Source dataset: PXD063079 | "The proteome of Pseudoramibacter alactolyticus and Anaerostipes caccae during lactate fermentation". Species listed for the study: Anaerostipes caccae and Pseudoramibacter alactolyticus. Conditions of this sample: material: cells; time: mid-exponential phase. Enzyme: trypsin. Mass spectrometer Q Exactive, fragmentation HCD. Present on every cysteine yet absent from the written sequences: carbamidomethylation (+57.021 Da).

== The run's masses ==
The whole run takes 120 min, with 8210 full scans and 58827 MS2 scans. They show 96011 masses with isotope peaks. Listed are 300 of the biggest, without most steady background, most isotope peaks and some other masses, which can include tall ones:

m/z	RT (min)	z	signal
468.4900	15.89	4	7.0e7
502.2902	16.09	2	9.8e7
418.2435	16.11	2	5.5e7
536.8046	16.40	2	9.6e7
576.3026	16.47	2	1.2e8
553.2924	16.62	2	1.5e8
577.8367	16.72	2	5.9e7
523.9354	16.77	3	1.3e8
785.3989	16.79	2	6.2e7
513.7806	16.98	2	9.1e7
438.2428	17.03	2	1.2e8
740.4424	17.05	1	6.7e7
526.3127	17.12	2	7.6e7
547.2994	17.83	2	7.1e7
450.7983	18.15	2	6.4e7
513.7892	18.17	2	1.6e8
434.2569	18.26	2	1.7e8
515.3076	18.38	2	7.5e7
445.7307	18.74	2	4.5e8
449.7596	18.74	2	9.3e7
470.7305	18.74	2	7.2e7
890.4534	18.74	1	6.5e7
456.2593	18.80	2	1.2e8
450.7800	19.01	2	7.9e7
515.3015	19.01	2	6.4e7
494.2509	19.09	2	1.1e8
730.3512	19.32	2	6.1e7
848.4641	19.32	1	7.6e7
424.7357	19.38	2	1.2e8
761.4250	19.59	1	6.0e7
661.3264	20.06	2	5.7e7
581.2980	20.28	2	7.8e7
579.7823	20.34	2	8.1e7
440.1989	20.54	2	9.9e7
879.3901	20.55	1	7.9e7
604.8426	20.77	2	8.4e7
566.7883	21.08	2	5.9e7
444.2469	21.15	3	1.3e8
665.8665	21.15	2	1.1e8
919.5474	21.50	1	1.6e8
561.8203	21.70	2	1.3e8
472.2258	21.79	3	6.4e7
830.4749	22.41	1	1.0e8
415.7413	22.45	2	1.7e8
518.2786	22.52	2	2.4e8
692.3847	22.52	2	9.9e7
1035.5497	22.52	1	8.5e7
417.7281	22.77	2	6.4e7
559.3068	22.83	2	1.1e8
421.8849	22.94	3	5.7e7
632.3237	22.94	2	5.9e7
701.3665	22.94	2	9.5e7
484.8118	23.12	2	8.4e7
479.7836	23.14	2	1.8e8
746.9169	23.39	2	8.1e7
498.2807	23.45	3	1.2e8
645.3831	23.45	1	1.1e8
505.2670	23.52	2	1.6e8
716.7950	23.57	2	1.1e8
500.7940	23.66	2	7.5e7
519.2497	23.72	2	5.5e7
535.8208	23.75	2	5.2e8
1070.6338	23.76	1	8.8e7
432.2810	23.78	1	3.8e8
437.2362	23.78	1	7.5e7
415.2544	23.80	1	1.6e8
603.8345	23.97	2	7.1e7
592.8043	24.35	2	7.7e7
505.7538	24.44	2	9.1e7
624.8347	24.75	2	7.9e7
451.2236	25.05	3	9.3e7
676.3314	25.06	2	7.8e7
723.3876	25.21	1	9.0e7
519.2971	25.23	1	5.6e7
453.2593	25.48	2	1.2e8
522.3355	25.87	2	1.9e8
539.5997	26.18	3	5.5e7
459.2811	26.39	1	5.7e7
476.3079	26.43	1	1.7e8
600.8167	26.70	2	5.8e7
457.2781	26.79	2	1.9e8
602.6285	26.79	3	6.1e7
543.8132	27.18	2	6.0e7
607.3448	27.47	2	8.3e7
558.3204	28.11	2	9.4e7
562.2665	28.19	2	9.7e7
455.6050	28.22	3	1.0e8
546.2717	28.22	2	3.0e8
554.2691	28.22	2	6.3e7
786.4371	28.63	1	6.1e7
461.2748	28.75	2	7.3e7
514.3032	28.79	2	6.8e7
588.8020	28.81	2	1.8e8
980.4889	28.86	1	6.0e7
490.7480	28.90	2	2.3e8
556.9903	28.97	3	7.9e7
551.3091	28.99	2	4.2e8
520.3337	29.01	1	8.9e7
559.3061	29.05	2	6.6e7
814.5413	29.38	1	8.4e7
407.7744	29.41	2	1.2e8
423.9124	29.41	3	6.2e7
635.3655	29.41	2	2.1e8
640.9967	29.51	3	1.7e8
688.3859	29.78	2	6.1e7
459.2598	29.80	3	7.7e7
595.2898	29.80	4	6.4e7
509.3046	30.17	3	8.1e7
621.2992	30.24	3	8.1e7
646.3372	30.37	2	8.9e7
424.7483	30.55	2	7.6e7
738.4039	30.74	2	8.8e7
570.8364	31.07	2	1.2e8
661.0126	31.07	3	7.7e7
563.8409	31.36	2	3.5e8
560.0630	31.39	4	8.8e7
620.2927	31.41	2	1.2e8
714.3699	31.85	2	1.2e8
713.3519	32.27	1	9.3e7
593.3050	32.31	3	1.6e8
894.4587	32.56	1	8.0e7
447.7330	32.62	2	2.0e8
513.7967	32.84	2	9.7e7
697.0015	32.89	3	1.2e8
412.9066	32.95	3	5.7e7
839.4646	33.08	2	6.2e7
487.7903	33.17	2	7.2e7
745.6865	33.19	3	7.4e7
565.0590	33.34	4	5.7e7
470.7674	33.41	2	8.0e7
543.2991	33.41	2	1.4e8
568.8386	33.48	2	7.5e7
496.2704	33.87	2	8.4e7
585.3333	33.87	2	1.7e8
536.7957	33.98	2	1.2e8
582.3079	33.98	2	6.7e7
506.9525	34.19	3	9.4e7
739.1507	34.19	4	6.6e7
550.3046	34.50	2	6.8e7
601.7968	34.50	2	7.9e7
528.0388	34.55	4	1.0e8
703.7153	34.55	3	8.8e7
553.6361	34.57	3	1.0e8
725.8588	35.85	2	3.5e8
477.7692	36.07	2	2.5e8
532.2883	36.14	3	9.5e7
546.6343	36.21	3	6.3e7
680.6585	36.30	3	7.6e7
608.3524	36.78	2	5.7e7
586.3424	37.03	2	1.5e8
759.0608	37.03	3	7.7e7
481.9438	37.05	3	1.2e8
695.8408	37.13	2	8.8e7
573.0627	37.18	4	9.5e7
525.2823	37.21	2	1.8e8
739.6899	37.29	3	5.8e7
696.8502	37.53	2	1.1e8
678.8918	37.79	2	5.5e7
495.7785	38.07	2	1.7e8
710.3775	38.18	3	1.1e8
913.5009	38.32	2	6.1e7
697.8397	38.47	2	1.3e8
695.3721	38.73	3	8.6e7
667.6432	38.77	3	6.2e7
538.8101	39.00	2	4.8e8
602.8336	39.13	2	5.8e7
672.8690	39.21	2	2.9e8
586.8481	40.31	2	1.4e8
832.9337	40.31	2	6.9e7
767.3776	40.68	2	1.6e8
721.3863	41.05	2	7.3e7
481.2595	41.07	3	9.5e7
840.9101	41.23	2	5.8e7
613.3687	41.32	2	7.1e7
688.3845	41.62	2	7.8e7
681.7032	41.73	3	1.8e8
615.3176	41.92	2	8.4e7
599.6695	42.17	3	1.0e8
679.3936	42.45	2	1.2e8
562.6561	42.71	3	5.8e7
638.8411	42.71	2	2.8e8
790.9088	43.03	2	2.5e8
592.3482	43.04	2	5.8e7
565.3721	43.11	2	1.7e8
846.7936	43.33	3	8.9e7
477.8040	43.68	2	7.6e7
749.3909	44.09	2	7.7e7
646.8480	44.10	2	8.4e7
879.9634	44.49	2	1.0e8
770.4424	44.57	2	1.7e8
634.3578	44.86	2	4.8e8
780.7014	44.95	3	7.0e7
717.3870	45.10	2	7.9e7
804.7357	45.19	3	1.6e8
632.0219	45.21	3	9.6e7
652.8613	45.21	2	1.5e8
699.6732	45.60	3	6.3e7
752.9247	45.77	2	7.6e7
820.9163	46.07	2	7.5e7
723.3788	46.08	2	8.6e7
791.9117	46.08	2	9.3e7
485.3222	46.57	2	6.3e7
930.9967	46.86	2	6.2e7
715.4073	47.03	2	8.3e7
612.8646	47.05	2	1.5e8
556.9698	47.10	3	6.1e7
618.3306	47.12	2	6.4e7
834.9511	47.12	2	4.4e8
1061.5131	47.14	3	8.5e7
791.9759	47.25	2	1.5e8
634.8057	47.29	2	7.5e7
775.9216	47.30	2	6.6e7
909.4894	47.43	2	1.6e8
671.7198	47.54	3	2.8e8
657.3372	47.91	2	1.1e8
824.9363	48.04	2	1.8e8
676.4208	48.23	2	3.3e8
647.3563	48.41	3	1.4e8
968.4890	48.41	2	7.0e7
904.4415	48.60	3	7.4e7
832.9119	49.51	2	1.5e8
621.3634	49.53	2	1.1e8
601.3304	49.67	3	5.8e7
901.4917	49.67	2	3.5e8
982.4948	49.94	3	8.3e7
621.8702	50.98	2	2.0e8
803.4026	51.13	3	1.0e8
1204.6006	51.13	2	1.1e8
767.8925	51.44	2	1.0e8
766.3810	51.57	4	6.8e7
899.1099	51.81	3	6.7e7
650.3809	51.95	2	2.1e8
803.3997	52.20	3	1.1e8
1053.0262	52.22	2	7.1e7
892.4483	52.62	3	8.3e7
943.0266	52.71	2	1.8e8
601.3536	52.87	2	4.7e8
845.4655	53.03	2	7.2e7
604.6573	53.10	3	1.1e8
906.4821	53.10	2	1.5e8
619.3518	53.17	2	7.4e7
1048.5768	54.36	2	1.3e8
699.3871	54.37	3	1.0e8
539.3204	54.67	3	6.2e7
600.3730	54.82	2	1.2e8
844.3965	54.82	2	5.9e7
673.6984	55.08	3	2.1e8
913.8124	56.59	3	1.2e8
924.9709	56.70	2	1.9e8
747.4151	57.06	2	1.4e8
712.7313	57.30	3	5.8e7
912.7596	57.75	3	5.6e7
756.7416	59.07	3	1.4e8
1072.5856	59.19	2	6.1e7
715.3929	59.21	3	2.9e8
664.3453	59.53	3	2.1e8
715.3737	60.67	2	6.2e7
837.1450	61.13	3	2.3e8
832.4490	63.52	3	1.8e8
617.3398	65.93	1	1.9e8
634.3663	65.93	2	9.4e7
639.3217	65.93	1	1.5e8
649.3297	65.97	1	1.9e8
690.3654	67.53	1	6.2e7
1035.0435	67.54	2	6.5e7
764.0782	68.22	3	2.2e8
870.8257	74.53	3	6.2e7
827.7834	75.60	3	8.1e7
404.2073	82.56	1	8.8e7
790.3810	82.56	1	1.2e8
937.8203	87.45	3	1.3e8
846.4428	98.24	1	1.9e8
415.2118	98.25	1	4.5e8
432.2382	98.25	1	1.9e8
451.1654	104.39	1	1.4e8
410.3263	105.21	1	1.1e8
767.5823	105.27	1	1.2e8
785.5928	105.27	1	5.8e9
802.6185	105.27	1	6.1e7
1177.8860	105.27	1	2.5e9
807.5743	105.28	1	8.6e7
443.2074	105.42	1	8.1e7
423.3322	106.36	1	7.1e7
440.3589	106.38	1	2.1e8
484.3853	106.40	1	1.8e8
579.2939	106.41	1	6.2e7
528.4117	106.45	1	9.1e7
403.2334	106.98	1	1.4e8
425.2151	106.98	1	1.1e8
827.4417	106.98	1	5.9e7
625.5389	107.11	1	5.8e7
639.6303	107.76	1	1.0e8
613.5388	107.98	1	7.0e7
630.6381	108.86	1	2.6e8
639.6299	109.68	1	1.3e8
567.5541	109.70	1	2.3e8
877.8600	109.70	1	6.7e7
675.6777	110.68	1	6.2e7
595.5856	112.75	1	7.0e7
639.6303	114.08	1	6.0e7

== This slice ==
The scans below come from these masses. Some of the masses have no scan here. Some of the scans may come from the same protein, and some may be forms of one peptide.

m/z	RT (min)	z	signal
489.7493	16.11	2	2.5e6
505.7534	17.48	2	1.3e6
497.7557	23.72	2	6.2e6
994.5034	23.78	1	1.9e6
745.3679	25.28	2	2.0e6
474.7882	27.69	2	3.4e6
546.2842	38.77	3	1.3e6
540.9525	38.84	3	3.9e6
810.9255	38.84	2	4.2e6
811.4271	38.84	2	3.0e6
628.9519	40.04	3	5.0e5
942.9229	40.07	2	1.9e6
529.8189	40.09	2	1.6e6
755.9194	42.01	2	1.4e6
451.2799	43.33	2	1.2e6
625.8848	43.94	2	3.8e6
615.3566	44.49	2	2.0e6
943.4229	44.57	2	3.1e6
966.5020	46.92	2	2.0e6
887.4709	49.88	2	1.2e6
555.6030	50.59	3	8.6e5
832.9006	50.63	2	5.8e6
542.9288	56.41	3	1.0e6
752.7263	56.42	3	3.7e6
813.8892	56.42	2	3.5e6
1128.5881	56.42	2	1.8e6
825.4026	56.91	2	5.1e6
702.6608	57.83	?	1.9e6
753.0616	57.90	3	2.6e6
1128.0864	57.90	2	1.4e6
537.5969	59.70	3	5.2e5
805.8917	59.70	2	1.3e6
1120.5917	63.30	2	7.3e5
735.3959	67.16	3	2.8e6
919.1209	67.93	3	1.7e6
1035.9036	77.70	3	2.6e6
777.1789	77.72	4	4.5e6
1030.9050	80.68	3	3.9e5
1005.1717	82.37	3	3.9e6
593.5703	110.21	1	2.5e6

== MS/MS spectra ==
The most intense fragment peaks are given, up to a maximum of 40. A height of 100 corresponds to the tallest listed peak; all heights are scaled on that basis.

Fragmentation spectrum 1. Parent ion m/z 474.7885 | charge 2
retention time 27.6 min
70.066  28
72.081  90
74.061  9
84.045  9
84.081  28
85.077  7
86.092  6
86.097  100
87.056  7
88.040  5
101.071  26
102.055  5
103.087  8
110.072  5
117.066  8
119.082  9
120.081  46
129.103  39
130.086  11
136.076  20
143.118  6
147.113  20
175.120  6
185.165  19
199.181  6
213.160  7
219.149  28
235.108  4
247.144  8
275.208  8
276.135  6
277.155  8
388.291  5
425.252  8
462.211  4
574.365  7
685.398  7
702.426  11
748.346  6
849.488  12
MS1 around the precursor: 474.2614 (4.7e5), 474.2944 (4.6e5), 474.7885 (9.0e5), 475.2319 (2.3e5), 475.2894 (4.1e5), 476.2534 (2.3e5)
Peak labels: 147.113 [y1], 275.208 [y2], 388.291 [y3], 574.365 [y4], 702.426 [y5], 849.488 [y6], 425.252 [y6++], 247.144 [b2], 129.103 [y1-H2O], 130.086 [y1-NH3], 685.398 [y5-NH3], 219.149 [a2], 276.135 [internal-FQ], 462.211 [internal-FQW], 72.081 [imm(V)], 84.045 [imm(Q-NH3)], 84.081 [imm(K-NH3)], 86.097 [imm(L/I)], 101.071 [imm(Q)], 120.081 [imm(F)]
Sequence: VFQWLKK, probability 99%

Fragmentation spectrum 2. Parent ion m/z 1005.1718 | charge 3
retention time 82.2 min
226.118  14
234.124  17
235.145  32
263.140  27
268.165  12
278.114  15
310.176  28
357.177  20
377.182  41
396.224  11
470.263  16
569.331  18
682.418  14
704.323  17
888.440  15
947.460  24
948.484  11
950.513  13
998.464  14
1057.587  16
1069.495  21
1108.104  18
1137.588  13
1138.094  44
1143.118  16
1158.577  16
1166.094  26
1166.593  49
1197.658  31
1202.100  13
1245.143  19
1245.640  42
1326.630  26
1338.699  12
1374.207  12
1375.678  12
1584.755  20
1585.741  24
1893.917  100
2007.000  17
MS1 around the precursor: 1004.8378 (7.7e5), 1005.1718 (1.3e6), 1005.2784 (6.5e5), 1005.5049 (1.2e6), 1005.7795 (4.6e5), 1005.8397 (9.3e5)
Peak labels: 310.176 [y2], 998.464 [y8], 1069.495 [y9], 1326.630 [y11], 1893.917 [y16], 947.460 [y16++], 2007.000 [y17], 1137.588 [y20++], 1166.094 [y21++], 1245.143 [y23++], 1375.678 [y25++], 263.140 [b2], 377.182 [b3], 235.145 [a2], 226.118 [internal-AGP], 268.165 [internal-PAV], 278.114 [internal-YN], 1138.094 [y20++ 13C], 1166.593 [y21++ 13C], 1245.640 [y23++ 13C]
Sequence: VYNFSAGPAVLPEEVLKEAAEEMLDYK via the M+1 peak, probability 90%

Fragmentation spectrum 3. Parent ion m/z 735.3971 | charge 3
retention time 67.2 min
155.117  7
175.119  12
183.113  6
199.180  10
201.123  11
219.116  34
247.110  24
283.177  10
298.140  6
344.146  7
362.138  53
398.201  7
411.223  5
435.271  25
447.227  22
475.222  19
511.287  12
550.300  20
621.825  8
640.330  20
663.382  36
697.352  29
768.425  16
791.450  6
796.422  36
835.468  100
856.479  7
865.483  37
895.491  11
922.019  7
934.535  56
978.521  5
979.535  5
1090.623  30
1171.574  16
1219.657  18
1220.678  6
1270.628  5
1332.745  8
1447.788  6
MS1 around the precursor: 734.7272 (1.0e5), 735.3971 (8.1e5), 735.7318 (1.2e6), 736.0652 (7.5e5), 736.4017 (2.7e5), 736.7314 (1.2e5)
Peak labels: 175.119 [y1], 435.271 [y3], 550.300 [y4], 663.382 [y5], 835.468 [y7], 934.535 [y8], 1090.623 [y10], 1219.657 [y11], 1332.745 [y12], 1447.788 [y13], 865.483 [y16++], 922.019 [y17++], 979.535 [y18++], 247.110 [b2], 362.138 [b3], 475.222 [b4], 1171.574 [b11], 1270.628 [b12], 856.479 [y16-H2O++], 183.113 [b2-CH4SO], 298.140 [b3-CH4SO], 411.223 [b4-CH4SO], 219.116 [a2], 447.227 [a4], 201.123 [internal-VT], 283.177 [internal-PGK], 398.201 [internal-PGKD], 511.287 [internal-PGKDL], 640.330 [internal-PGKDLE]
Sequence: M(+15.99)VDIPGKDLEGVVTAIDFLR, probability 99%

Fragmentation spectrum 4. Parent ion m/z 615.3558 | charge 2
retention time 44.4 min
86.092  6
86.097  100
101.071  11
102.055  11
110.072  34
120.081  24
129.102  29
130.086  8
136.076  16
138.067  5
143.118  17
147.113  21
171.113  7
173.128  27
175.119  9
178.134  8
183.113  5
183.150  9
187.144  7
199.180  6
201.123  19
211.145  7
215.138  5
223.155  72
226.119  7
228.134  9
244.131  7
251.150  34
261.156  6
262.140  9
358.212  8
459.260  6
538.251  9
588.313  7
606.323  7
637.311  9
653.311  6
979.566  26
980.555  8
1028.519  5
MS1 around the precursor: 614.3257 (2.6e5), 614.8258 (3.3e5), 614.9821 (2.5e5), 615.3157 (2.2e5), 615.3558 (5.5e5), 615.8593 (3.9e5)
Peak labels: 147.113 [y1], 261.156 [y2], 979.566 [y8], 251.150 [b2], 129.102 [y1-H2O], 130.086 [y1-NH3], 244.131 [y2-NH3], 223.155 [a2], 183.150 [internal-IP-CO], 211.145 [internal-IP], 228.134 [internal-IN], 358.212 [internal-PIF], 459.260 [internal-PIFT], 86.097 [imm(L/I)], 110.072 [imm(H)], 120.081 [imm(F)]
Sequence: HIPIFTFINK, probability 90%

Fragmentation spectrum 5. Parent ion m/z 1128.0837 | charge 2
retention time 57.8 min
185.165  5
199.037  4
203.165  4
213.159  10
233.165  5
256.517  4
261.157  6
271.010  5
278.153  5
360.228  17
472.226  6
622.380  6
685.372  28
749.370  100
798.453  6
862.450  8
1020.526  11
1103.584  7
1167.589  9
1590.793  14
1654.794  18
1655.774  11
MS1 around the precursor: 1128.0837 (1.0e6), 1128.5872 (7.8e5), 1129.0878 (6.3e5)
Peak labels: 278.153 [y2], 749.370 [y6], 862.450 [y7], 1020.526 [y9], 1167.589 [y10], 1654.794 [y16], 213.159 [b2], 360.228 [b3], 685.372 [y6-CH4SO], 798.453 [y7-CH4SO], 1103.584 [y10-CH4SO], 1590.793 [y16-CH4SO], 185.165 [a2]
Sequence: VLFLQGGASSQFSAIPM(+15.99)NLMK, probability 80% or VLFLQGGASSQFSAIPMNLM(+15.99)K, probability 10%
The site of the modification is ambiguous.

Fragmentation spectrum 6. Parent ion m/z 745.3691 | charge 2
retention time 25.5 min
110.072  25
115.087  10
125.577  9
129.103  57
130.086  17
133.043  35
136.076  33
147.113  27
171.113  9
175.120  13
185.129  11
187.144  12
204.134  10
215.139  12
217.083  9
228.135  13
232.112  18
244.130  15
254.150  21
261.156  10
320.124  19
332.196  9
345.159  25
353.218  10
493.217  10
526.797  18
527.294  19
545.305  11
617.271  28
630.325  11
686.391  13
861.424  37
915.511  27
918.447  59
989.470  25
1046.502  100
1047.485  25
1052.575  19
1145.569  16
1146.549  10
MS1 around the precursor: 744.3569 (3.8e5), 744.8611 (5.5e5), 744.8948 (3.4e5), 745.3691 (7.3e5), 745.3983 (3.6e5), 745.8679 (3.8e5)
Peak labels: 175.120 [y1], 493.217 [y4], 861.424 [y8], 918.447 [y9], 989.470 [y10], 1046.502 [y11], 1145.569 [y12], 185.129 [b2], 345.159 [b3], 228.135 [internal-VGA], 133.043 [imm(C(cam))]
Sequence: IACVGAGPASLSCAR, probability 99%

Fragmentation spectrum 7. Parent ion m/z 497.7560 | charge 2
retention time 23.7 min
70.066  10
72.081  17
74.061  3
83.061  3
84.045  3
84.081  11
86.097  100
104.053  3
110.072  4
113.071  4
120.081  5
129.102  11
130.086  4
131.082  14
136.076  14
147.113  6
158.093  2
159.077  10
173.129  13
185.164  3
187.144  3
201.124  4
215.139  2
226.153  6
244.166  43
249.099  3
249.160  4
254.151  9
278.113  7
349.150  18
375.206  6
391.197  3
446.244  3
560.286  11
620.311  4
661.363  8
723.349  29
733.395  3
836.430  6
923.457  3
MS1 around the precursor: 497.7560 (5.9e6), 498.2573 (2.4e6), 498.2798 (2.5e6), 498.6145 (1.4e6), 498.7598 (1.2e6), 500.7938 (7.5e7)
Peak labels: 147.113 [y1], 244.166 [y2], 375.206 [y3], 446.244 [y4], 560.286 [y5], 723.349 [y6], 836.430 [y7], 923.457 [y8], 159.077 [b2], 620.311 [b6], 129.102 [y1-H2O], 130.086 [y1-NH3], 226.153 [y2-H2O], 254.151 [b3-H2O], 131.082 [a2], 173.129 [internal-SI-CO], 201.124 [internal-SI], 278.113 [internal-YN], 349.150 [internal-YNA], 391.197 [internal-IYN], 70.066 [imm(P)], 84.081 [imm(K-NH3)], 86.097 [imm(L/I)], 104.053 [imm(M)], 136.076 [imm(Y)]
Sequence: ASIYNAMPK, probability 99%

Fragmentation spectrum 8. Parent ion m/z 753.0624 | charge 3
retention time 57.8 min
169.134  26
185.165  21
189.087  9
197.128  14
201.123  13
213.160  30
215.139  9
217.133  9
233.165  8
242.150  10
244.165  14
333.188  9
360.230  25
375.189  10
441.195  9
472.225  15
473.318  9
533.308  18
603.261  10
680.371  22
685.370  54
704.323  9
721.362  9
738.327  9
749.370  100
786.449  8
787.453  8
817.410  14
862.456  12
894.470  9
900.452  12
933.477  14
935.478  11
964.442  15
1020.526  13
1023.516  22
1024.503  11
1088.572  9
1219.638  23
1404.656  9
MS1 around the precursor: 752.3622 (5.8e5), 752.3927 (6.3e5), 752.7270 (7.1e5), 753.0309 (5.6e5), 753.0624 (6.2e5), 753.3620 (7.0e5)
Peak labels: 749.370 [y6], 375.189 [y6++], 862.456 [y7], 933.477 [y8], 1020.526 [y9], 213.160 [b2], 360.230 [b3], 473.318 [b4], 786.449 [b8], 1088.572 [b11], 685.370 [y6-CH4SO], 185.165 [a2], 472.225 [internal-IPM(+15.99)N], 603.261 [internal-PM(+15.99)NLM], 787.453 [b8 13C]
Sequence: VLFLQGGASSQFSAIPM(+15.99)NLMK via the M+2 peak, probability 45% or VLFLQGGASSQFSAIPMNLM(+15.99)K via the M+2 peak, probability 40% or none of these, probability 15%
The site of the modification is ambiguous.

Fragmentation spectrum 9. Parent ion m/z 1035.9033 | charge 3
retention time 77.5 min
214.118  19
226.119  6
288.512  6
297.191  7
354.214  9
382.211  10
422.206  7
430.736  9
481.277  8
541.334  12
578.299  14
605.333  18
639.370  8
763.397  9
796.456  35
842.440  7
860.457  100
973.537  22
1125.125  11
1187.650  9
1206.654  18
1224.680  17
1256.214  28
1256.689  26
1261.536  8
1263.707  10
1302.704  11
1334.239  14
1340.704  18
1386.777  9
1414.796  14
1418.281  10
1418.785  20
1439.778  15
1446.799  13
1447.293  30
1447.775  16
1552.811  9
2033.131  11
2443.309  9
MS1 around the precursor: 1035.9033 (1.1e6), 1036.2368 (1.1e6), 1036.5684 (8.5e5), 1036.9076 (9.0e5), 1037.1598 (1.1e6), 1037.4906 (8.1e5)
Peak labels: 605.333 [y5], 763.397 [y7], 382.211 [y7++], 860.457 [y8], 430.736 [y8++], 973.537 [y9], 1187.650 [y11], 1206.654 [y22++], 1256.214 [y23++], 1334.239 [y25++], 1418.281 [y27++], 1446.799 [y28++], 214.118 [b2], 541.334 [y5-CH4SO], 796.456 [y8-CH4SO], 842.440 [y8-H2O], 1414.796 [y28-CH4SO++], 422.206 [b5-NH3], 578.299 [b7-NH3], 226.119 [internal-GPA], 1418.785 [y27++ 13C], 1447.293 [y28++ 13C]
Sequence: NVGPAGVVVAVIREDLITDDVLPGTPTM(+15.99)LK, probability 90%

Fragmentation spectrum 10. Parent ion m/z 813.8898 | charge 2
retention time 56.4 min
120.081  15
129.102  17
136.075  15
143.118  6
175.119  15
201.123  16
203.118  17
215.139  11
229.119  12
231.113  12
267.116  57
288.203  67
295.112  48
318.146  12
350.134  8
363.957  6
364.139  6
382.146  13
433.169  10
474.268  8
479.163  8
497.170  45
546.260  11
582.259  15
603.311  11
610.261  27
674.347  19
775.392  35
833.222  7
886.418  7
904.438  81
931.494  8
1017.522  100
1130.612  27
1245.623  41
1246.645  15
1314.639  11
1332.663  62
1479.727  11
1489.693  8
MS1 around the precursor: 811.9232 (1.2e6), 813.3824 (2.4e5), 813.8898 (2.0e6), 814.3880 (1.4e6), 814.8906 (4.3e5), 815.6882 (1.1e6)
Peak labels: 175.119 [y1], 288.203 [y2], 474.268 [y4], 603.311 [y5], 674.347 [y6], 775.392 [y7], 904.438 [y8], 1017.522 [y9], 1130.612 [y10], 1245.623 [y11], 1332.663 [y12], 1479.727 [y13], 295.112 [b2], 382.146 [b3], 497.170 [b4], 610.261 [b5], 231.113 [b2-CH4SO], 318.146 [b3-CH4SO], 433.169 [b4-CH4SO], 479.163 [b4-H2O], 546.260 [b5-CH4SO], 267.116 [a2], 582.259 [a5], 201.123 [internal-DI-CO], 229.119 [internal-DI], 350.134 [internal-FSD], 120.081 [imm(F)]
Sequence: M(+15.99)FSDIIETAEADLR, probability 99%

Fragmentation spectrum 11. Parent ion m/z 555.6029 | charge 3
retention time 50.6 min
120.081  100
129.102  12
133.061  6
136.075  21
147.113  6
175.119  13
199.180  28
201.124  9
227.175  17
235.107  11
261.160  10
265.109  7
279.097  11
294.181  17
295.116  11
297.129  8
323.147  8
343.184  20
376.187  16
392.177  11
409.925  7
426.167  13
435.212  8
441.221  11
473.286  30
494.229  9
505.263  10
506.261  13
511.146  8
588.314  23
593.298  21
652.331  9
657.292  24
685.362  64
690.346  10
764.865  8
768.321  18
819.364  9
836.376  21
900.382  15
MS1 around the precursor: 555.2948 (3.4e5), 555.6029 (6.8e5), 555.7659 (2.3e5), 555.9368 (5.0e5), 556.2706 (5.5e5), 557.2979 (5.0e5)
Peak labels: 147.113 [y1], 294.181 [y2], 441.221 [y3], 657.292 [y5], 900.382 [y7], 227.175 [b2], 505.263 [b4], 652.331 [b5], 129.102 [y1-H2O], 506.261 [y4-CH4SO], 768.321 [y6-NH3], 836.376 [y7-CH4SO], 199.180 [a2], 261.160 [internal-FL], 279.097 [internal-YD], 376.187 [internal-DFL], 426.167 [internal-YDF], 120.081 [imm(F)], 136.075 [imm(Y)]
Sequence: ILYDFLDQSEM(+15.99)FK, probability 99%

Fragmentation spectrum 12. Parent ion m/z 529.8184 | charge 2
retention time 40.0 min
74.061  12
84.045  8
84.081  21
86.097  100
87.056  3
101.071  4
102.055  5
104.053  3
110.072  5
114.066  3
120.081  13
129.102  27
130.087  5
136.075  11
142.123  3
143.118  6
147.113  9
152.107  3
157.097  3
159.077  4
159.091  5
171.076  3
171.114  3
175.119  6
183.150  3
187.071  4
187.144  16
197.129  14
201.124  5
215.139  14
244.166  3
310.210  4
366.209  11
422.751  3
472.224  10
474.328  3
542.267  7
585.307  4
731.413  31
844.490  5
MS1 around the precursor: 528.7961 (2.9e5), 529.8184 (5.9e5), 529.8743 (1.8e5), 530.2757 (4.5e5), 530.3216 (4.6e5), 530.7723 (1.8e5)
Peak labels: 147.113 [y1], 474.328 [y4], 731.413 [y6], 366.209 [y6++], 844.490 [y7], 422.751 [y7++], 215.139 [b2], 585.307 [b5], 129.102 [y1-H2O], 130.087 [y1-NH3], 197.129 [b2-H2O], 310.210 [b3-H2O], 187.144 [a2], 472.224 [internal-TLPC], 74.061 [imm(T)], 84.081 [imm(K-NH3)], 86.097 [imm(L/I)]
Sequence: LTLPCTLIK, probability 95%

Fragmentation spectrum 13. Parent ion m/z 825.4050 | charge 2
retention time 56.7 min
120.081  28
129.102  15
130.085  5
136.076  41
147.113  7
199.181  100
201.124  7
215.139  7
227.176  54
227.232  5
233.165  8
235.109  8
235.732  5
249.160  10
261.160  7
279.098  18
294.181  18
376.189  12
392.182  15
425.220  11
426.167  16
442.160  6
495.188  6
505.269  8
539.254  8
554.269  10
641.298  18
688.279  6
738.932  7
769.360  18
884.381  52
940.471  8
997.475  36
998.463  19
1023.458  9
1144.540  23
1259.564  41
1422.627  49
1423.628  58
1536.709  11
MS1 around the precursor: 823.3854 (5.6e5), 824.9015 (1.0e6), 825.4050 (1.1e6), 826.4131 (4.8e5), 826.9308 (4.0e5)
Peak labels: 147.113 [y1], 294.181 [y2], 425.220 [y3], 554.269 [y4], 641.298 [y5], 769.360 [y6], 884.381 [y7], 997.475 [y8], 1144.540 [y9], 1259.564 [y10], 1422.627 [y11], 227.176 [b2], 505.269 [b4], 129.102 [y1-H2O], 130.085 [y1-NH3], 199.181 [a2], 233.165 [internal-FL-CO], 261.160 [internal-FL], 279.098 [internal-YD], 376.189 [internal-DFL], 392.182 [internal-LYD], 426.167 [internal-YDF], 495.188 [internal-SEMF], 539.254 [internal-LYDF], 120.081 [imm(F)], 136.076 [imm(Y)], 1423.628 [y11 13C]
Sequence: ILYDFLDQSEMFK via the M+1 peak, probability 99%

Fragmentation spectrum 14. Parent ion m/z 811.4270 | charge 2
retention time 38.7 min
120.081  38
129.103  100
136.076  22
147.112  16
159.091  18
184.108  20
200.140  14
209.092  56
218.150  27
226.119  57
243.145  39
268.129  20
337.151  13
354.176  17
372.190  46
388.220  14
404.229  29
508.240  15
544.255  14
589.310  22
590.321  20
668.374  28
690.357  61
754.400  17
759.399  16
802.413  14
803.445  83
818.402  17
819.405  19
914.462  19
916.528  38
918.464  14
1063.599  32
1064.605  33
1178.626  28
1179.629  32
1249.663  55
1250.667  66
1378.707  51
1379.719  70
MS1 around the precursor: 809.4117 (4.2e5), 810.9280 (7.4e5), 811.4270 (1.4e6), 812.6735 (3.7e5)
Peak labels: 147.112 [y1], 218.150 [y2], 404.229 [y3], 589.310 [y5], 690.357 [y6], 803.445 [y7], 916.528 [y8], 1063.599 [y9], 1178.626 [y10], 1249.663 [y11], 1378.707 [y12], 243.145 [b2], 372.190 [b3], 818.402 [b7], 129.103 [y1-H2O], 200.140 [y2-H2O], 226.119 [b2-NH3], 354.176 [b3-H2O], 914.462 [b8-NH3], 802.413 [prec-NH3++], 120.081 [imm(F)], 159.091 [imm(W)], 819.405 [b7 13C], 1064.605 [y9 13C], 1179.629 [y10 13C], 1250.667 [y11 13C], 1379.719 [y12 13C]
Sequence: NKEADFIITGQWAK via the M+1 peak, probability 99%

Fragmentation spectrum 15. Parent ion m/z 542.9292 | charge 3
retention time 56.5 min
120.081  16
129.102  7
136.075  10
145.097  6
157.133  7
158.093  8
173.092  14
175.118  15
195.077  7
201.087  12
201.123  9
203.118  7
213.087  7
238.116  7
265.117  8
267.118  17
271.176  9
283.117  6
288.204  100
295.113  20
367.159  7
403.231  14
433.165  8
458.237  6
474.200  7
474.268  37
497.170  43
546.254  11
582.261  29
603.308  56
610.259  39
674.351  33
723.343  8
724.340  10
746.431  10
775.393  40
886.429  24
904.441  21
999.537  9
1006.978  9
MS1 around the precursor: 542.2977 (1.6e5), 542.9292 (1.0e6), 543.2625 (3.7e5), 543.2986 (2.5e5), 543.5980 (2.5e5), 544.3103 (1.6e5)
The same neutral mass as scan 10, at another charge and at about the same time. Recurring here: that scan's b5, y1, y2, y4, y5, y6, y7 and y8.
Peak labels: 175.118 [y1], 288.204 [y2], 403.231 [y3], 474.268 [y4], 603.308 [y5], 674.351 [y6], 775.393 [y7], 904.441 [y8], 295.113 [b2], 497.170 [b4], 610.259 [b5], 723.343 [b6], 158.093 [y1-NH3], 271.176 [y2-NH3], 886.429 [y8-H2O], 546.254 [b5-CH4SO], 267.118 [a2], 582.261 [a5], 145.097 [internal-TA-CO], 173.092 [internal-TA], 201.087 [internal-AE], 120.081 [imm(F)]
Sequence: M(+15.99)FSDIIETAEADLR, probability 99%

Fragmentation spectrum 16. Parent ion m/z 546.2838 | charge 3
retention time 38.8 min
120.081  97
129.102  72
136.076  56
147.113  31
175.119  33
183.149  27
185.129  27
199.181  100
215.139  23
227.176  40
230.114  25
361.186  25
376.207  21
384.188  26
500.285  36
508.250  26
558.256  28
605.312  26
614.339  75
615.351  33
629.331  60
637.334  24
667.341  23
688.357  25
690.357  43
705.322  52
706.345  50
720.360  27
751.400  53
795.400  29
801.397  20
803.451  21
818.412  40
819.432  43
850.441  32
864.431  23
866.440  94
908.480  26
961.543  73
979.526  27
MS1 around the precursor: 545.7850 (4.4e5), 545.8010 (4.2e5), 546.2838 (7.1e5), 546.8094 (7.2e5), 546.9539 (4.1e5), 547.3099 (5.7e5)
Peak labels: 147.113 [y1], 605.312 [y5], 706.345 [y6], 819.432 [y7], 558.256 [b5], 705.322 [b6], 818.412 [b7], 129.102 [y1-H2O], 508.250 [b9-NH3++], 120.081 [imm(F)]
Sequence: NKEADFIITGQW(+15.99)AK, probability 35% or none of these, probability 65%

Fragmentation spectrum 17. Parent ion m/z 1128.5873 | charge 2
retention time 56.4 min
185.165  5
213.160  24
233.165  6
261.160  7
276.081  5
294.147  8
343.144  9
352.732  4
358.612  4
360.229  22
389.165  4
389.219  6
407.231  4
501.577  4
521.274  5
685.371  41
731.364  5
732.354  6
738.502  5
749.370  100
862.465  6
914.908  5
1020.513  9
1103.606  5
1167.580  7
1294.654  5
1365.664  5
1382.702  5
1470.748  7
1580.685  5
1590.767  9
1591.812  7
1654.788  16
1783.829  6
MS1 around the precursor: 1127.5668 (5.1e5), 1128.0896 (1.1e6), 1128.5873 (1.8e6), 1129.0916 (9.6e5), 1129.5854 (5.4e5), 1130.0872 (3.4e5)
Peak labels: 294.147 [y2], 407.231 [y3], 521.274 [y4], 749.370 [y6], 862.465 [y7], 1020.513 [y9], 1167.580 [y10], 1382.702 [y12], 1654.788 [y16], 213.160 [b2], 360.229 [b3], 389.219 [y3-H2O], 685.371 [y6-CH4SO], 732.354 [y6-NH3], 1365.664 [y12-NH3], 185.165 [a2], 233.165 [internal-LF-CO], 261.160 [internal-LF], 343.144 [internal-PMN]
Sequence: VLFLQGGASSQFSAIPMNLM(+15.99)K via the M+1 peak, probability 98%

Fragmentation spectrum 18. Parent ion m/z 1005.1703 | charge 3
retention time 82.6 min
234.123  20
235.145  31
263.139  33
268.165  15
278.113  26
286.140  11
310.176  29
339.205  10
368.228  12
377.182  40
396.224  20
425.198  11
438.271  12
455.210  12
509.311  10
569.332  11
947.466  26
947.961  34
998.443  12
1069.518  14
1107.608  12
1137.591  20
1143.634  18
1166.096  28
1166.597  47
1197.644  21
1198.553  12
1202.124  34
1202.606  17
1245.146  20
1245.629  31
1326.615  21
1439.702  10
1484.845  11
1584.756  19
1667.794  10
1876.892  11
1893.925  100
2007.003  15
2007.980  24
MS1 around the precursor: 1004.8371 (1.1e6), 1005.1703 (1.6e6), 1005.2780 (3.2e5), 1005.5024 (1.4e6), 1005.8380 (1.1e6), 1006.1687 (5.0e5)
Peak labels: 310.176 [y2], 425.198 [y3], 998.443 [y8], 1198.553 [y10], 1326.615 [y11], 1439.702 [y12], 1667.794 [y14], 1893.925 [y16], 947.466 [y16++], 2007.003 [y17], 1137.591 [y20++], 1166.096 [y21++], 1245.146 [y23++], 263.139 [b2], 377.182 [b3], 455.210 [y7-H2O++], 1876.892 [y16-NH3], 235.145 [a2], 268.165 [internal-PAV], 278.113 [internal-YN], 947.961 [y16++ 13C], 1166.597 [y21++ 13C]
Sequence: VYNFSAGPAVLPEEVLKEAAEEMLDYK via the M+1 peak, probability 99%

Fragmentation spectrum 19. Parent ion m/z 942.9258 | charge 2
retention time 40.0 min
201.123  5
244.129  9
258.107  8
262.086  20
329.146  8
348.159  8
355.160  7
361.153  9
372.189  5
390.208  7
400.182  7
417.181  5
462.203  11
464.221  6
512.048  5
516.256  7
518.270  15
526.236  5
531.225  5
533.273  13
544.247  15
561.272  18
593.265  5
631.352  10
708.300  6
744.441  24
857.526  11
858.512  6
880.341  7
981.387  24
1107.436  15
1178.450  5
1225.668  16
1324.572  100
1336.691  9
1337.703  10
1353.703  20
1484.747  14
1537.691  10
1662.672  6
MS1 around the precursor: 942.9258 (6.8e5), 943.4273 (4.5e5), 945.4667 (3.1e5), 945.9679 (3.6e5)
Peak labels: 464.221 [y4], 593.265 [y5], 708.300 [y6], 880.341 [y8], 981.387 [y9], 1324.572 [y12], 1537.691 [y14], 201.123 [b2], 348.159 [b3], 462.203 [b4], 561.272 [b5], 544.247 [b5-NH3], 533.273 [a5], 262.086 [internal-M(+15.99)N], 361.153 [internal-M(+15.99)NV]
Sequence: SLM(+15.99)NVPFVTGDDEMDAK, probability 99%

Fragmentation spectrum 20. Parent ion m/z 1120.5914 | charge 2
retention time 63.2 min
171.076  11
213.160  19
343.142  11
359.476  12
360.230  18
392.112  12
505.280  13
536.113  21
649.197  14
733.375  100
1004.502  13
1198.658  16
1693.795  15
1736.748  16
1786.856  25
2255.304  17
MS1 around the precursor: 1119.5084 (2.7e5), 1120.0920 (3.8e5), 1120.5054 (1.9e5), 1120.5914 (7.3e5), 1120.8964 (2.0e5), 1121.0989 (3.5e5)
Peak labels: 505.280 [y4], 733.375 [y6], 213.160 [b2], 360.230 [b3], 343.142 [internal-PMN]
Sequence: VLFLQGGASSQFSAIPMNLMK via the M+1 peak, probability 60% or none of these, probability 40%

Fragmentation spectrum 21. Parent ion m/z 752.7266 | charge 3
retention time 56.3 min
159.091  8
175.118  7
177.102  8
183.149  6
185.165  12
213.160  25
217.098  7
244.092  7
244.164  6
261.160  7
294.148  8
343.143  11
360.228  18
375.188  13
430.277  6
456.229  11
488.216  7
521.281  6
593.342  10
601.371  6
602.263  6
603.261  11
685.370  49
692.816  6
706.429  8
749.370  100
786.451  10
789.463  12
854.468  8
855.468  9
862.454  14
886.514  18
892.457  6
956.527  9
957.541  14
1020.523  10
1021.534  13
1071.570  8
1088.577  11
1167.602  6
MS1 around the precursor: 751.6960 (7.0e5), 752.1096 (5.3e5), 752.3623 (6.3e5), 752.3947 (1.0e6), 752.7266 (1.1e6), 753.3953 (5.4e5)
Peak labels: 294.148 [y2], 521.281 [y4], 749.370 [y6], 375.188 [y6++], 862.454 [y7], 1020.523 [y9], 1167.602 [y10], 213.160 [b2], 360.228 [b3], 601.371 [b5], 786.451 [b8], 1088.577 [b11], 685.370 [y6-CH4SO], 956.527 [y9-CH4SO], 855.468 [b9-H2O], 185.165 [a2], 261.160 [internal-LF], 343.143 [internal-PMN], 456.229 [internal-IPMN], 603.261 [internal-PMNLM(+15.99)], 1021.534 [y9 13C]
Sequence: VLFLQGGASSQFSAIPMNLM(+15.99)K via the M+1 peak, probability 95%

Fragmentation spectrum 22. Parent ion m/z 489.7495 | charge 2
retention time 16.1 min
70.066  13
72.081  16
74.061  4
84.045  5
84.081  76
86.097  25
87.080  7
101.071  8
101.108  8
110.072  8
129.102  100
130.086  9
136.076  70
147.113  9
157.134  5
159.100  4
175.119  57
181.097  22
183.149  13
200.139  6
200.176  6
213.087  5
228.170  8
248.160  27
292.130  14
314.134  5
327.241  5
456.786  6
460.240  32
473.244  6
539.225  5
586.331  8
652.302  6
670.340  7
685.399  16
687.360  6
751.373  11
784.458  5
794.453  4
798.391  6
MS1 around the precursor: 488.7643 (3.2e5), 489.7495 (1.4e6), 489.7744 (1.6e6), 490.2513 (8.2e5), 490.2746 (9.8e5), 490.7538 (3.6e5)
Peak labels: 147.113 [y1], 248.160 [y2], 460.240 [y4], 292.130 [b2], 129.102 [y1-H2O], 130.086 [y1-NH3], 670.340 [y6-NH3], 798.391 [y7-NH3], 314.134 [internal-PDT], 70.066 [imm(P)], 72.081 [imm(V)], 74.061 [imm(T)], 84.045 [imm(Q-NH3)], 84.081 [imm(K-NH3)], 101.071 [imm(Q)], 101.108 [imm(K)], 136.076 [imm(Y)]
Sequence: YQQVPDTK, probability 99%

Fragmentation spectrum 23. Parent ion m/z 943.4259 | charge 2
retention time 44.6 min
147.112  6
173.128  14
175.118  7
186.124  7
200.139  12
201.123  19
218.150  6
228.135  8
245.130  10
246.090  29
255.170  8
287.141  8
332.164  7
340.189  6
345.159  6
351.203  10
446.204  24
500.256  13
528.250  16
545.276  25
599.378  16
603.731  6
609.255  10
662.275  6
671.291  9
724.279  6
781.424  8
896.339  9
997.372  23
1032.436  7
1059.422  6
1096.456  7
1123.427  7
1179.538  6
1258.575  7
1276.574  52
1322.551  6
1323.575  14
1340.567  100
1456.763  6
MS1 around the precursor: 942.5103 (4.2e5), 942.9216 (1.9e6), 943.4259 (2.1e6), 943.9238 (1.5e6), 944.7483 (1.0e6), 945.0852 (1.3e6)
Peak labels: 147.112 [y1], 218.150 [y2], 609.255 [y5], 724.279 [y6], 896.339 [y8], 997.372 [y9], 1096.456 [y10], 1340.567 [y12], 201.123 [b2], 332.164 [b3], 446.204 [b4], 545.276 [b5], 1276.574 [b12], 200.139 [y2-H2O], 1322.551 [y12-H2O], 662.275 [y12-NH3++], 528.250 [b5-NH3], 1258.575 [b12-H2O], 173.128 [a2], 245.130 [internal-LM], 246.090 [internal-MN], 345.159 [internal-MNV]
Sequence: SLMNVPFVTGDDEM(+15.99)DAK via the M+1 peak, probability 99%

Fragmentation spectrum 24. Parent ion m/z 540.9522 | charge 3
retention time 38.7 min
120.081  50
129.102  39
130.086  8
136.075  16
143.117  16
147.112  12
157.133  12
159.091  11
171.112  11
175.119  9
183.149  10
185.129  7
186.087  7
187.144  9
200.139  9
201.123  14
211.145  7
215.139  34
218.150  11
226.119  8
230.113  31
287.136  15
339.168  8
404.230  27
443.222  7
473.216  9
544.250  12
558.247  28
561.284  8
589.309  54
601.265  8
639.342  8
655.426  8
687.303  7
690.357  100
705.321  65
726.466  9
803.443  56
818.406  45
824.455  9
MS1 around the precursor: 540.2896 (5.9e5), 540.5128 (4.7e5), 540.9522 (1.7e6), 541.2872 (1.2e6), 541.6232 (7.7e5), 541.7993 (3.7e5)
Peak labels: 147.112 [y1], 218.150 [y2], 404.230 [y3], 589.309 [y5], 690.357 [y6], 803.443 [y7], 443.222 [b4], 558.247 [b5], 705.321 [b6], 818.406 [b7], 129.102 [y1-H2O], 130.086 [y1-NH3], 200.139 [y2-H2O], 201.123 [y2-NH3], 226.119 [b2-NH3], 687.303 [b6-H2O], 186.087 [internal-GQ], 187.144 [internal-IT-CO], 215.139 [internal-IT], 287.136 [internal-TGQ], 473.216 [internal-TGQW], 120.081 [imm(F)], 159.091 [imm(W)]
Sequence: NKEADFIITGQWAK, probability 99%

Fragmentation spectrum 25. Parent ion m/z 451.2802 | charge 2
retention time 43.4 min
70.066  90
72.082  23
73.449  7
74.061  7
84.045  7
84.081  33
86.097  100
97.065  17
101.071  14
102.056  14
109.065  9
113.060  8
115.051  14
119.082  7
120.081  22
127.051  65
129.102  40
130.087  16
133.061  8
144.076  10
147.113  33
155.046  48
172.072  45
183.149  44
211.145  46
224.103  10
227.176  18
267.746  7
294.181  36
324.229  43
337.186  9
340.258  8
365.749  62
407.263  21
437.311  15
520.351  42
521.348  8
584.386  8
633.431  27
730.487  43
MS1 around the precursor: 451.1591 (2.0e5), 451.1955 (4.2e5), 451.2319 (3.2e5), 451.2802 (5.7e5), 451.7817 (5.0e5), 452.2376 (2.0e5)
Peak labels: 147.113 [y1], 294.181 [y2], 407.263 [y3], 520.351 [y4], 633.431 [y5], 730.487 [y6], 365.749 [y6++], 172.072 [b2], 129.102 [y1-H2O], 130.087 [y1-NH3], 155.046 [b2-NH3], 144.076 [a2], 183.149 [internal-PL-CO], 211.145 [internal-PL], 227.176 [internal-LL], 324.229 [internal-PLL], 340.258 [internal-LLL], 437.311 [internal-PLLL], 584.386 [internal-PLLLF], 70.066 [imm(P)], 84.081 [imm(K-NH3)], 86.097 [imm(L/I)], 120.081 [imm(F)]
Sequence: GNPLLLFK, probability 99%

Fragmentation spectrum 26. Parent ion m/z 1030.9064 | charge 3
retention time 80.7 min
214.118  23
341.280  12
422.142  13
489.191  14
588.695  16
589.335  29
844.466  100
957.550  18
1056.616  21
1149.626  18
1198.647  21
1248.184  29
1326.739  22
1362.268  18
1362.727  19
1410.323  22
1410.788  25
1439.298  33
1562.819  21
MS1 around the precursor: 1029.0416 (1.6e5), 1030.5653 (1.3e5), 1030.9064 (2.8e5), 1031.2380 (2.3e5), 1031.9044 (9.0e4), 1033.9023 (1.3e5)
Peak labels: 589.335 [y5], 844.466 [y8], 957.550 [y9], 1056.616 [y10], 1198.647 [y22++], 1248.184 [y23++], 214.118 [b2]
Sequence: NVGPAGVVVAVIREDLITDDVLPGTPTMLK via the M+1 peak, probability 60% or none of these, probability 40%

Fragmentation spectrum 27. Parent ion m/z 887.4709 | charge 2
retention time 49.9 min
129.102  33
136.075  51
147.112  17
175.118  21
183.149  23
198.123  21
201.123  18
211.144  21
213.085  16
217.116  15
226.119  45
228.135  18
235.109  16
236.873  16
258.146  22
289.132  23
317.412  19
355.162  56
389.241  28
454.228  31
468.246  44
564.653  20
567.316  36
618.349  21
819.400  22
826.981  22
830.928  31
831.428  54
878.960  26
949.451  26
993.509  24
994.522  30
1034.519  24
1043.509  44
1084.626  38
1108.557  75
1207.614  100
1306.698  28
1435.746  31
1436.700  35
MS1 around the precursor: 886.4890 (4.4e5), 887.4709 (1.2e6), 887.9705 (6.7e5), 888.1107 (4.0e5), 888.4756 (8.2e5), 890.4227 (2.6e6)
Peak labels: 147.112 [y1], 389.241 [y3], 618.349 [y5], 1108.557 [y9], 1207.614 [y10], 1306.698 [y11], 1435.746 [y12], 830.928 [y14++], 211.144 [b2], 468.246 [b4], 567.316 [b5], 1043.509 [b9], 129.102 [y1-H2O], 258.146 [y2-H2O], 183.149 [a2], 878.960 [prec-NH3++], 198.123 [internal-PQ-CO], 226.119 [internal-PQ], 355.162 [internal-PQE], 454.228 [internal-PQEV], 831.428 [y14++ 13C]
Sequence: LPQEVVDFDIQTIEK, probability 99%

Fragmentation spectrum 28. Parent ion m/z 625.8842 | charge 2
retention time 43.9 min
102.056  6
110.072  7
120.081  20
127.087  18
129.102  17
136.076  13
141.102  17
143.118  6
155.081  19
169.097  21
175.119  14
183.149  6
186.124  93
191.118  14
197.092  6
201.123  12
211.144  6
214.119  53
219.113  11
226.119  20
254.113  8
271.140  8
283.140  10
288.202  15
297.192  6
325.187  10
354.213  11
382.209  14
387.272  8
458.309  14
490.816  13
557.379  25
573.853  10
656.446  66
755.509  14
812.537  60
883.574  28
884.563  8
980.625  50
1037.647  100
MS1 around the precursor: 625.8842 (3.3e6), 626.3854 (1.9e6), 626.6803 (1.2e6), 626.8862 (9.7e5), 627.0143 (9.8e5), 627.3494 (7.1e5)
Peak labels: 175.119 [y1], 288.202 [y2], 387.272 [y3], 458.309 [y4], 557.379 [y5], 656.446 [y6], 755.509 [y7], 812.537 [y8], 883.574 [y9], 980.625 [y10], 490.816 [y10++], 1037.647 [y11], 214.119 [b2], 271.140 [b3], 197.092 [b2-NH3], 254.113 [b3-NH3], 186.124 [a2], 127.087 [internal-GP-CO], 141.102 [internal-PA-CO], 155.081 [internal-GP], 169.097 [internal-PA], 226.119 [internal-GPA], 283.140 [internal-GPAG], 325.187 [internal-VGPA]
Sequence: NVGPAGVVVAVIR, probability 99%

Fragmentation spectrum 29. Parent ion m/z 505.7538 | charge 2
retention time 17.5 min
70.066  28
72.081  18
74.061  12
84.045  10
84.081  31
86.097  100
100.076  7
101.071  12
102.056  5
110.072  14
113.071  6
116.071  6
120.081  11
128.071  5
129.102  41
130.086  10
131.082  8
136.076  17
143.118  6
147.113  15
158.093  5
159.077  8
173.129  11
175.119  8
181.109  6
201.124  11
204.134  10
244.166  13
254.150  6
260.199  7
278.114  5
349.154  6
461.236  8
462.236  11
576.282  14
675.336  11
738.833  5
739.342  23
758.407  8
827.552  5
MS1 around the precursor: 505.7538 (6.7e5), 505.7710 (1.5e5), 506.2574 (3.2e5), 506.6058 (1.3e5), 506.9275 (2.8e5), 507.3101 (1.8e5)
Relative to scan 7, this peptide measures about 16.00 Da heavier. Shared peaks include scan 7's b2, y1 and y2. Shifted by that mass: scan 7's y4 to 462.236, y5 to 576.282, y6 to 739.342.
Peak labels: 147.113 [y1], 244.166 [y2], 462.236 [y4], 576.282 [y5], 739.342 [y6], 159.077 [b2], 129.102 [y1-H2O], 130.086 [y1-NH3], 254.150 [b3-H2O], 131.082 [a2], 173.129 [internal-SI-CO], 201.124 [internal-SI], 278.114 [internal-YN], 349.154 [internal-YNA], 70.066 [imm(P)], 84.081 [imm(K-NH3)], 86.097 [imm(L/I)], 136.076 [imm(Y)]
Sequence: ASIYNAM(+15.99)PK, probability 99%

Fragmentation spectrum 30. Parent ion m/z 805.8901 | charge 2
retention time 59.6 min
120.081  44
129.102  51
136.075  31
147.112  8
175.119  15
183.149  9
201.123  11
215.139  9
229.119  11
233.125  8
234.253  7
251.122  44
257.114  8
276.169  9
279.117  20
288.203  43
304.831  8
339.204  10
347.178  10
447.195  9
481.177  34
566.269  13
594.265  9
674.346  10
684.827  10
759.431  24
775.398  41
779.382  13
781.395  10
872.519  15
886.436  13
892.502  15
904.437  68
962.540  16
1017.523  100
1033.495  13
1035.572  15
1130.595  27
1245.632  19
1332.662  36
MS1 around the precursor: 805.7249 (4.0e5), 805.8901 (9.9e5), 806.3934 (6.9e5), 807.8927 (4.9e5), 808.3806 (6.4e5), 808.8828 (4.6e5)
Compared with scan 10, this peptide measures about 16.00 Da lighter. Recurring here: scan 10's y2, y6, y7, y8, y9, y10, y11 and y12. Shifted by that mass: scan 10's b2 to 279.117, b4 to 481.177, b5 to 594.265.
Peak labels: 175.119 [y1], 288.203 [y2], 674.346 [y6], 775.398 [y7], 904.437 [y8], 1017.523 [y9], 1130.595 [y10], 1245.632 [y11], 1332.662 [y12], 279.117 [b2], 481.177 [b4], 594.265 [b5], 886.436 [y8-H2O], 251.122 [a2], 201.123 [internal-DI-CO], 229.119 [internal-DI], 120.081 [imm(F)]
Sequence: MFSDIIETAEADLR, probability 99%

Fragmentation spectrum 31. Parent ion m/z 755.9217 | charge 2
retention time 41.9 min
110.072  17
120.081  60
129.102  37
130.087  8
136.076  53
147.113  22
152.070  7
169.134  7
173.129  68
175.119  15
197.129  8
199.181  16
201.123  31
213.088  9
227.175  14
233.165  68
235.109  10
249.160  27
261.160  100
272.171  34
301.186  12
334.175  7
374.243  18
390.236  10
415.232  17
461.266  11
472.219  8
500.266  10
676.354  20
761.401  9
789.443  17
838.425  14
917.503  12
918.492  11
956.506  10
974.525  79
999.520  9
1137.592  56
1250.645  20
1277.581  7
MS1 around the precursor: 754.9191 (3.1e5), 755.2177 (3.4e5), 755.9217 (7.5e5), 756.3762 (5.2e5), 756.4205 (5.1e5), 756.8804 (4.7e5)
Peak labels: 147.113 [y1], 390.236 [y4], 461.266 [y5], 676.354 [y7], 789.443 [y8], 917.503 [y10], 974.525 [y11], 1137.592 [y12], 261.160 [b2], 374.243 [b3], 129.102 [y1-H2O], 130.087 [y1-NH3], 956.506 [y11-H2O], 233.165 [a2], 199.181 [internal-LL-CO], 227.175 [internal-LL], 334.175 [internal-LYG], 120.081 [imm(F)], 136.076 [imm(Y)]
Sequence: FLLYGGAINTAGSVK, probability 99%

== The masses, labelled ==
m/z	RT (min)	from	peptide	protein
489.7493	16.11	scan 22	YQQVPDTK	serC
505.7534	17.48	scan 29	ASIYNAM(+15.99)PK	serC
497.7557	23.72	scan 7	ASIYNAMPK	serC
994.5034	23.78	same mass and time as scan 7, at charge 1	ASIYNAMPK	serC
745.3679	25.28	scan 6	IACVGAGPASLSCAR	dihydrouracil dehydrogenase (NAD(+)) (B0MHJ1)
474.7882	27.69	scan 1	VFQWLKK	serC
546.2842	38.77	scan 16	NKEADFIITGQW(+15.99)AK (only a guess)	serC, if the peptide is right
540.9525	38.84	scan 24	NKEADFIITGQWAK	serC
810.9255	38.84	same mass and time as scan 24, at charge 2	NKEADFIITGQWAK	serC
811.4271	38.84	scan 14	NKEADFIITGQWAK via the M+1 peak	serC
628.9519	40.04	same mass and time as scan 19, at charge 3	SLM(+15.99)NVPFVTGDDEMDAK	serC
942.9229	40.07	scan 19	SLM(+15.99)NVPFVTGDDEMDAK	serC
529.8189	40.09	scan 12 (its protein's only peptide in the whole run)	LTLPCTLIK	Transcriptional regulator, LacI family (B0MBI3) (rests on one peptide)
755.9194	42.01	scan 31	FLLYGGAINTAGSVK	prfC
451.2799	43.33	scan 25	GNPLLLFK	prfC
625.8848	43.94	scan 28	NVGPAGVVVAVIR	serC
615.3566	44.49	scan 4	HIPIFTFINK	prfC
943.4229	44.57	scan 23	SLMNVPFVTGDDEM(+15.99)DAK via the M+1 peak	serC
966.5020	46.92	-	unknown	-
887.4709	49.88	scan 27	LPQEVVDFDIQTIEK	dihydrouracil dehydrogenase (NAD(+)) (B0MHJ1)
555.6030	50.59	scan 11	ILYDFLDQSEM(+15.99)FK	serC
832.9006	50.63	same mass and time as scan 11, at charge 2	ILYDFLDQSEM(+15.99)FK	serC
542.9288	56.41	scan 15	M(+15.99)FSDIIETAEADLR	serC
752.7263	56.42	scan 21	VLFLQGGASSQFSAIPMNLM(+15.99)K via the M+1 peak	serC
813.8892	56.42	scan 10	M(+15.99)FSDIIETAEADLR	serC
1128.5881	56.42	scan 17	VLFLQGGASSQFSAIPMNLM(+15.99)K via the M+1 peak	serC
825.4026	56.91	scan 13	ILYDFLDQSEMFK via the M+1 peak	serC
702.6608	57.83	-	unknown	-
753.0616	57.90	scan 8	VLFLQGGASSQFSAIPM(+15.99)NLMK via the M+2 peak (site uncertain)	serC
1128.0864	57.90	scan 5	VLFLQGGASSQFSAIPM(+15.99)NLMK (site uncertain)	serC
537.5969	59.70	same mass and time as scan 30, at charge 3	MFSDIIETAEADLR	serC
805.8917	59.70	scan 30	MFSDIIETAEADLR	serC
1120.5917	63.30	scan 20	VLFLQGGASSQFSAIPMNLMK via the M+1 peak (uncertain)	serC, if the peptide is right
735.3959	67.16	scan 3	M(+15.99)VDIPGKDLEGVVTAIDFLR	dihydrouracil dehydrogenase (NAD(+)) (B0MHJ1)
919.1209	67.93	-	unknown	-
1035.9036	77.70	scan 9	NVGPAGVVVAVIREDLITDDVLPGTPTM(+15.99)LK	serC
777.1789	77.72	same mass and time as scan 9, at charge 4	NVGPAGVVVAVIREDLITDDVLPGTPTM(+15.99)LK	serC
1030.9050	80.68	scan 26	NVGPAGVVVAVIREDLITDDVLPGTPTMLK via the M+1 peak (uncertain)	serC, if the peptide is right
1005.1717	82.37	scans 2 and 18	VYNFSAGPAVLPEEVLKEAAEEMLDYK via the M+1 peak	serC
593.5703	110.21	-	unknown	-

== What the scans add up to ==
- Scans 1, 2, 5, 7, 8, 9, 10, 11, 13, 14, 15, 17, 18, 19, 21, 22, 23, 24, 28, 29 and 30: 11 peptides of Phosphoserine aminotransferase (serC, B0MCE5, Anaerostipes caccae). These scans cover residues 6-32, 47-60, 71-105, 159-166, 198-227, 252-258, 275-287, 296-312 and 336-344 of its 362 residues. Scans 16, 20 and 26 may belong here too.
- Scans 3, 6 and 27: 3 peptides of dihydrouracil dehydrogenase (NAD(+)) (ANACAC_02953, B0MHJ1, Anaerostipes caccae). These scans cover residues 130-144, 175-189 and 226-245 of its 402 residues.
- Scans 4, 25 and 31: 3 peptides of Peptide chain release factor 3 (prfC, B0MJJ9, Anaerostipes caccae). These scans cover residues 32-46, 133-142 and 501-508 of its 531 residues.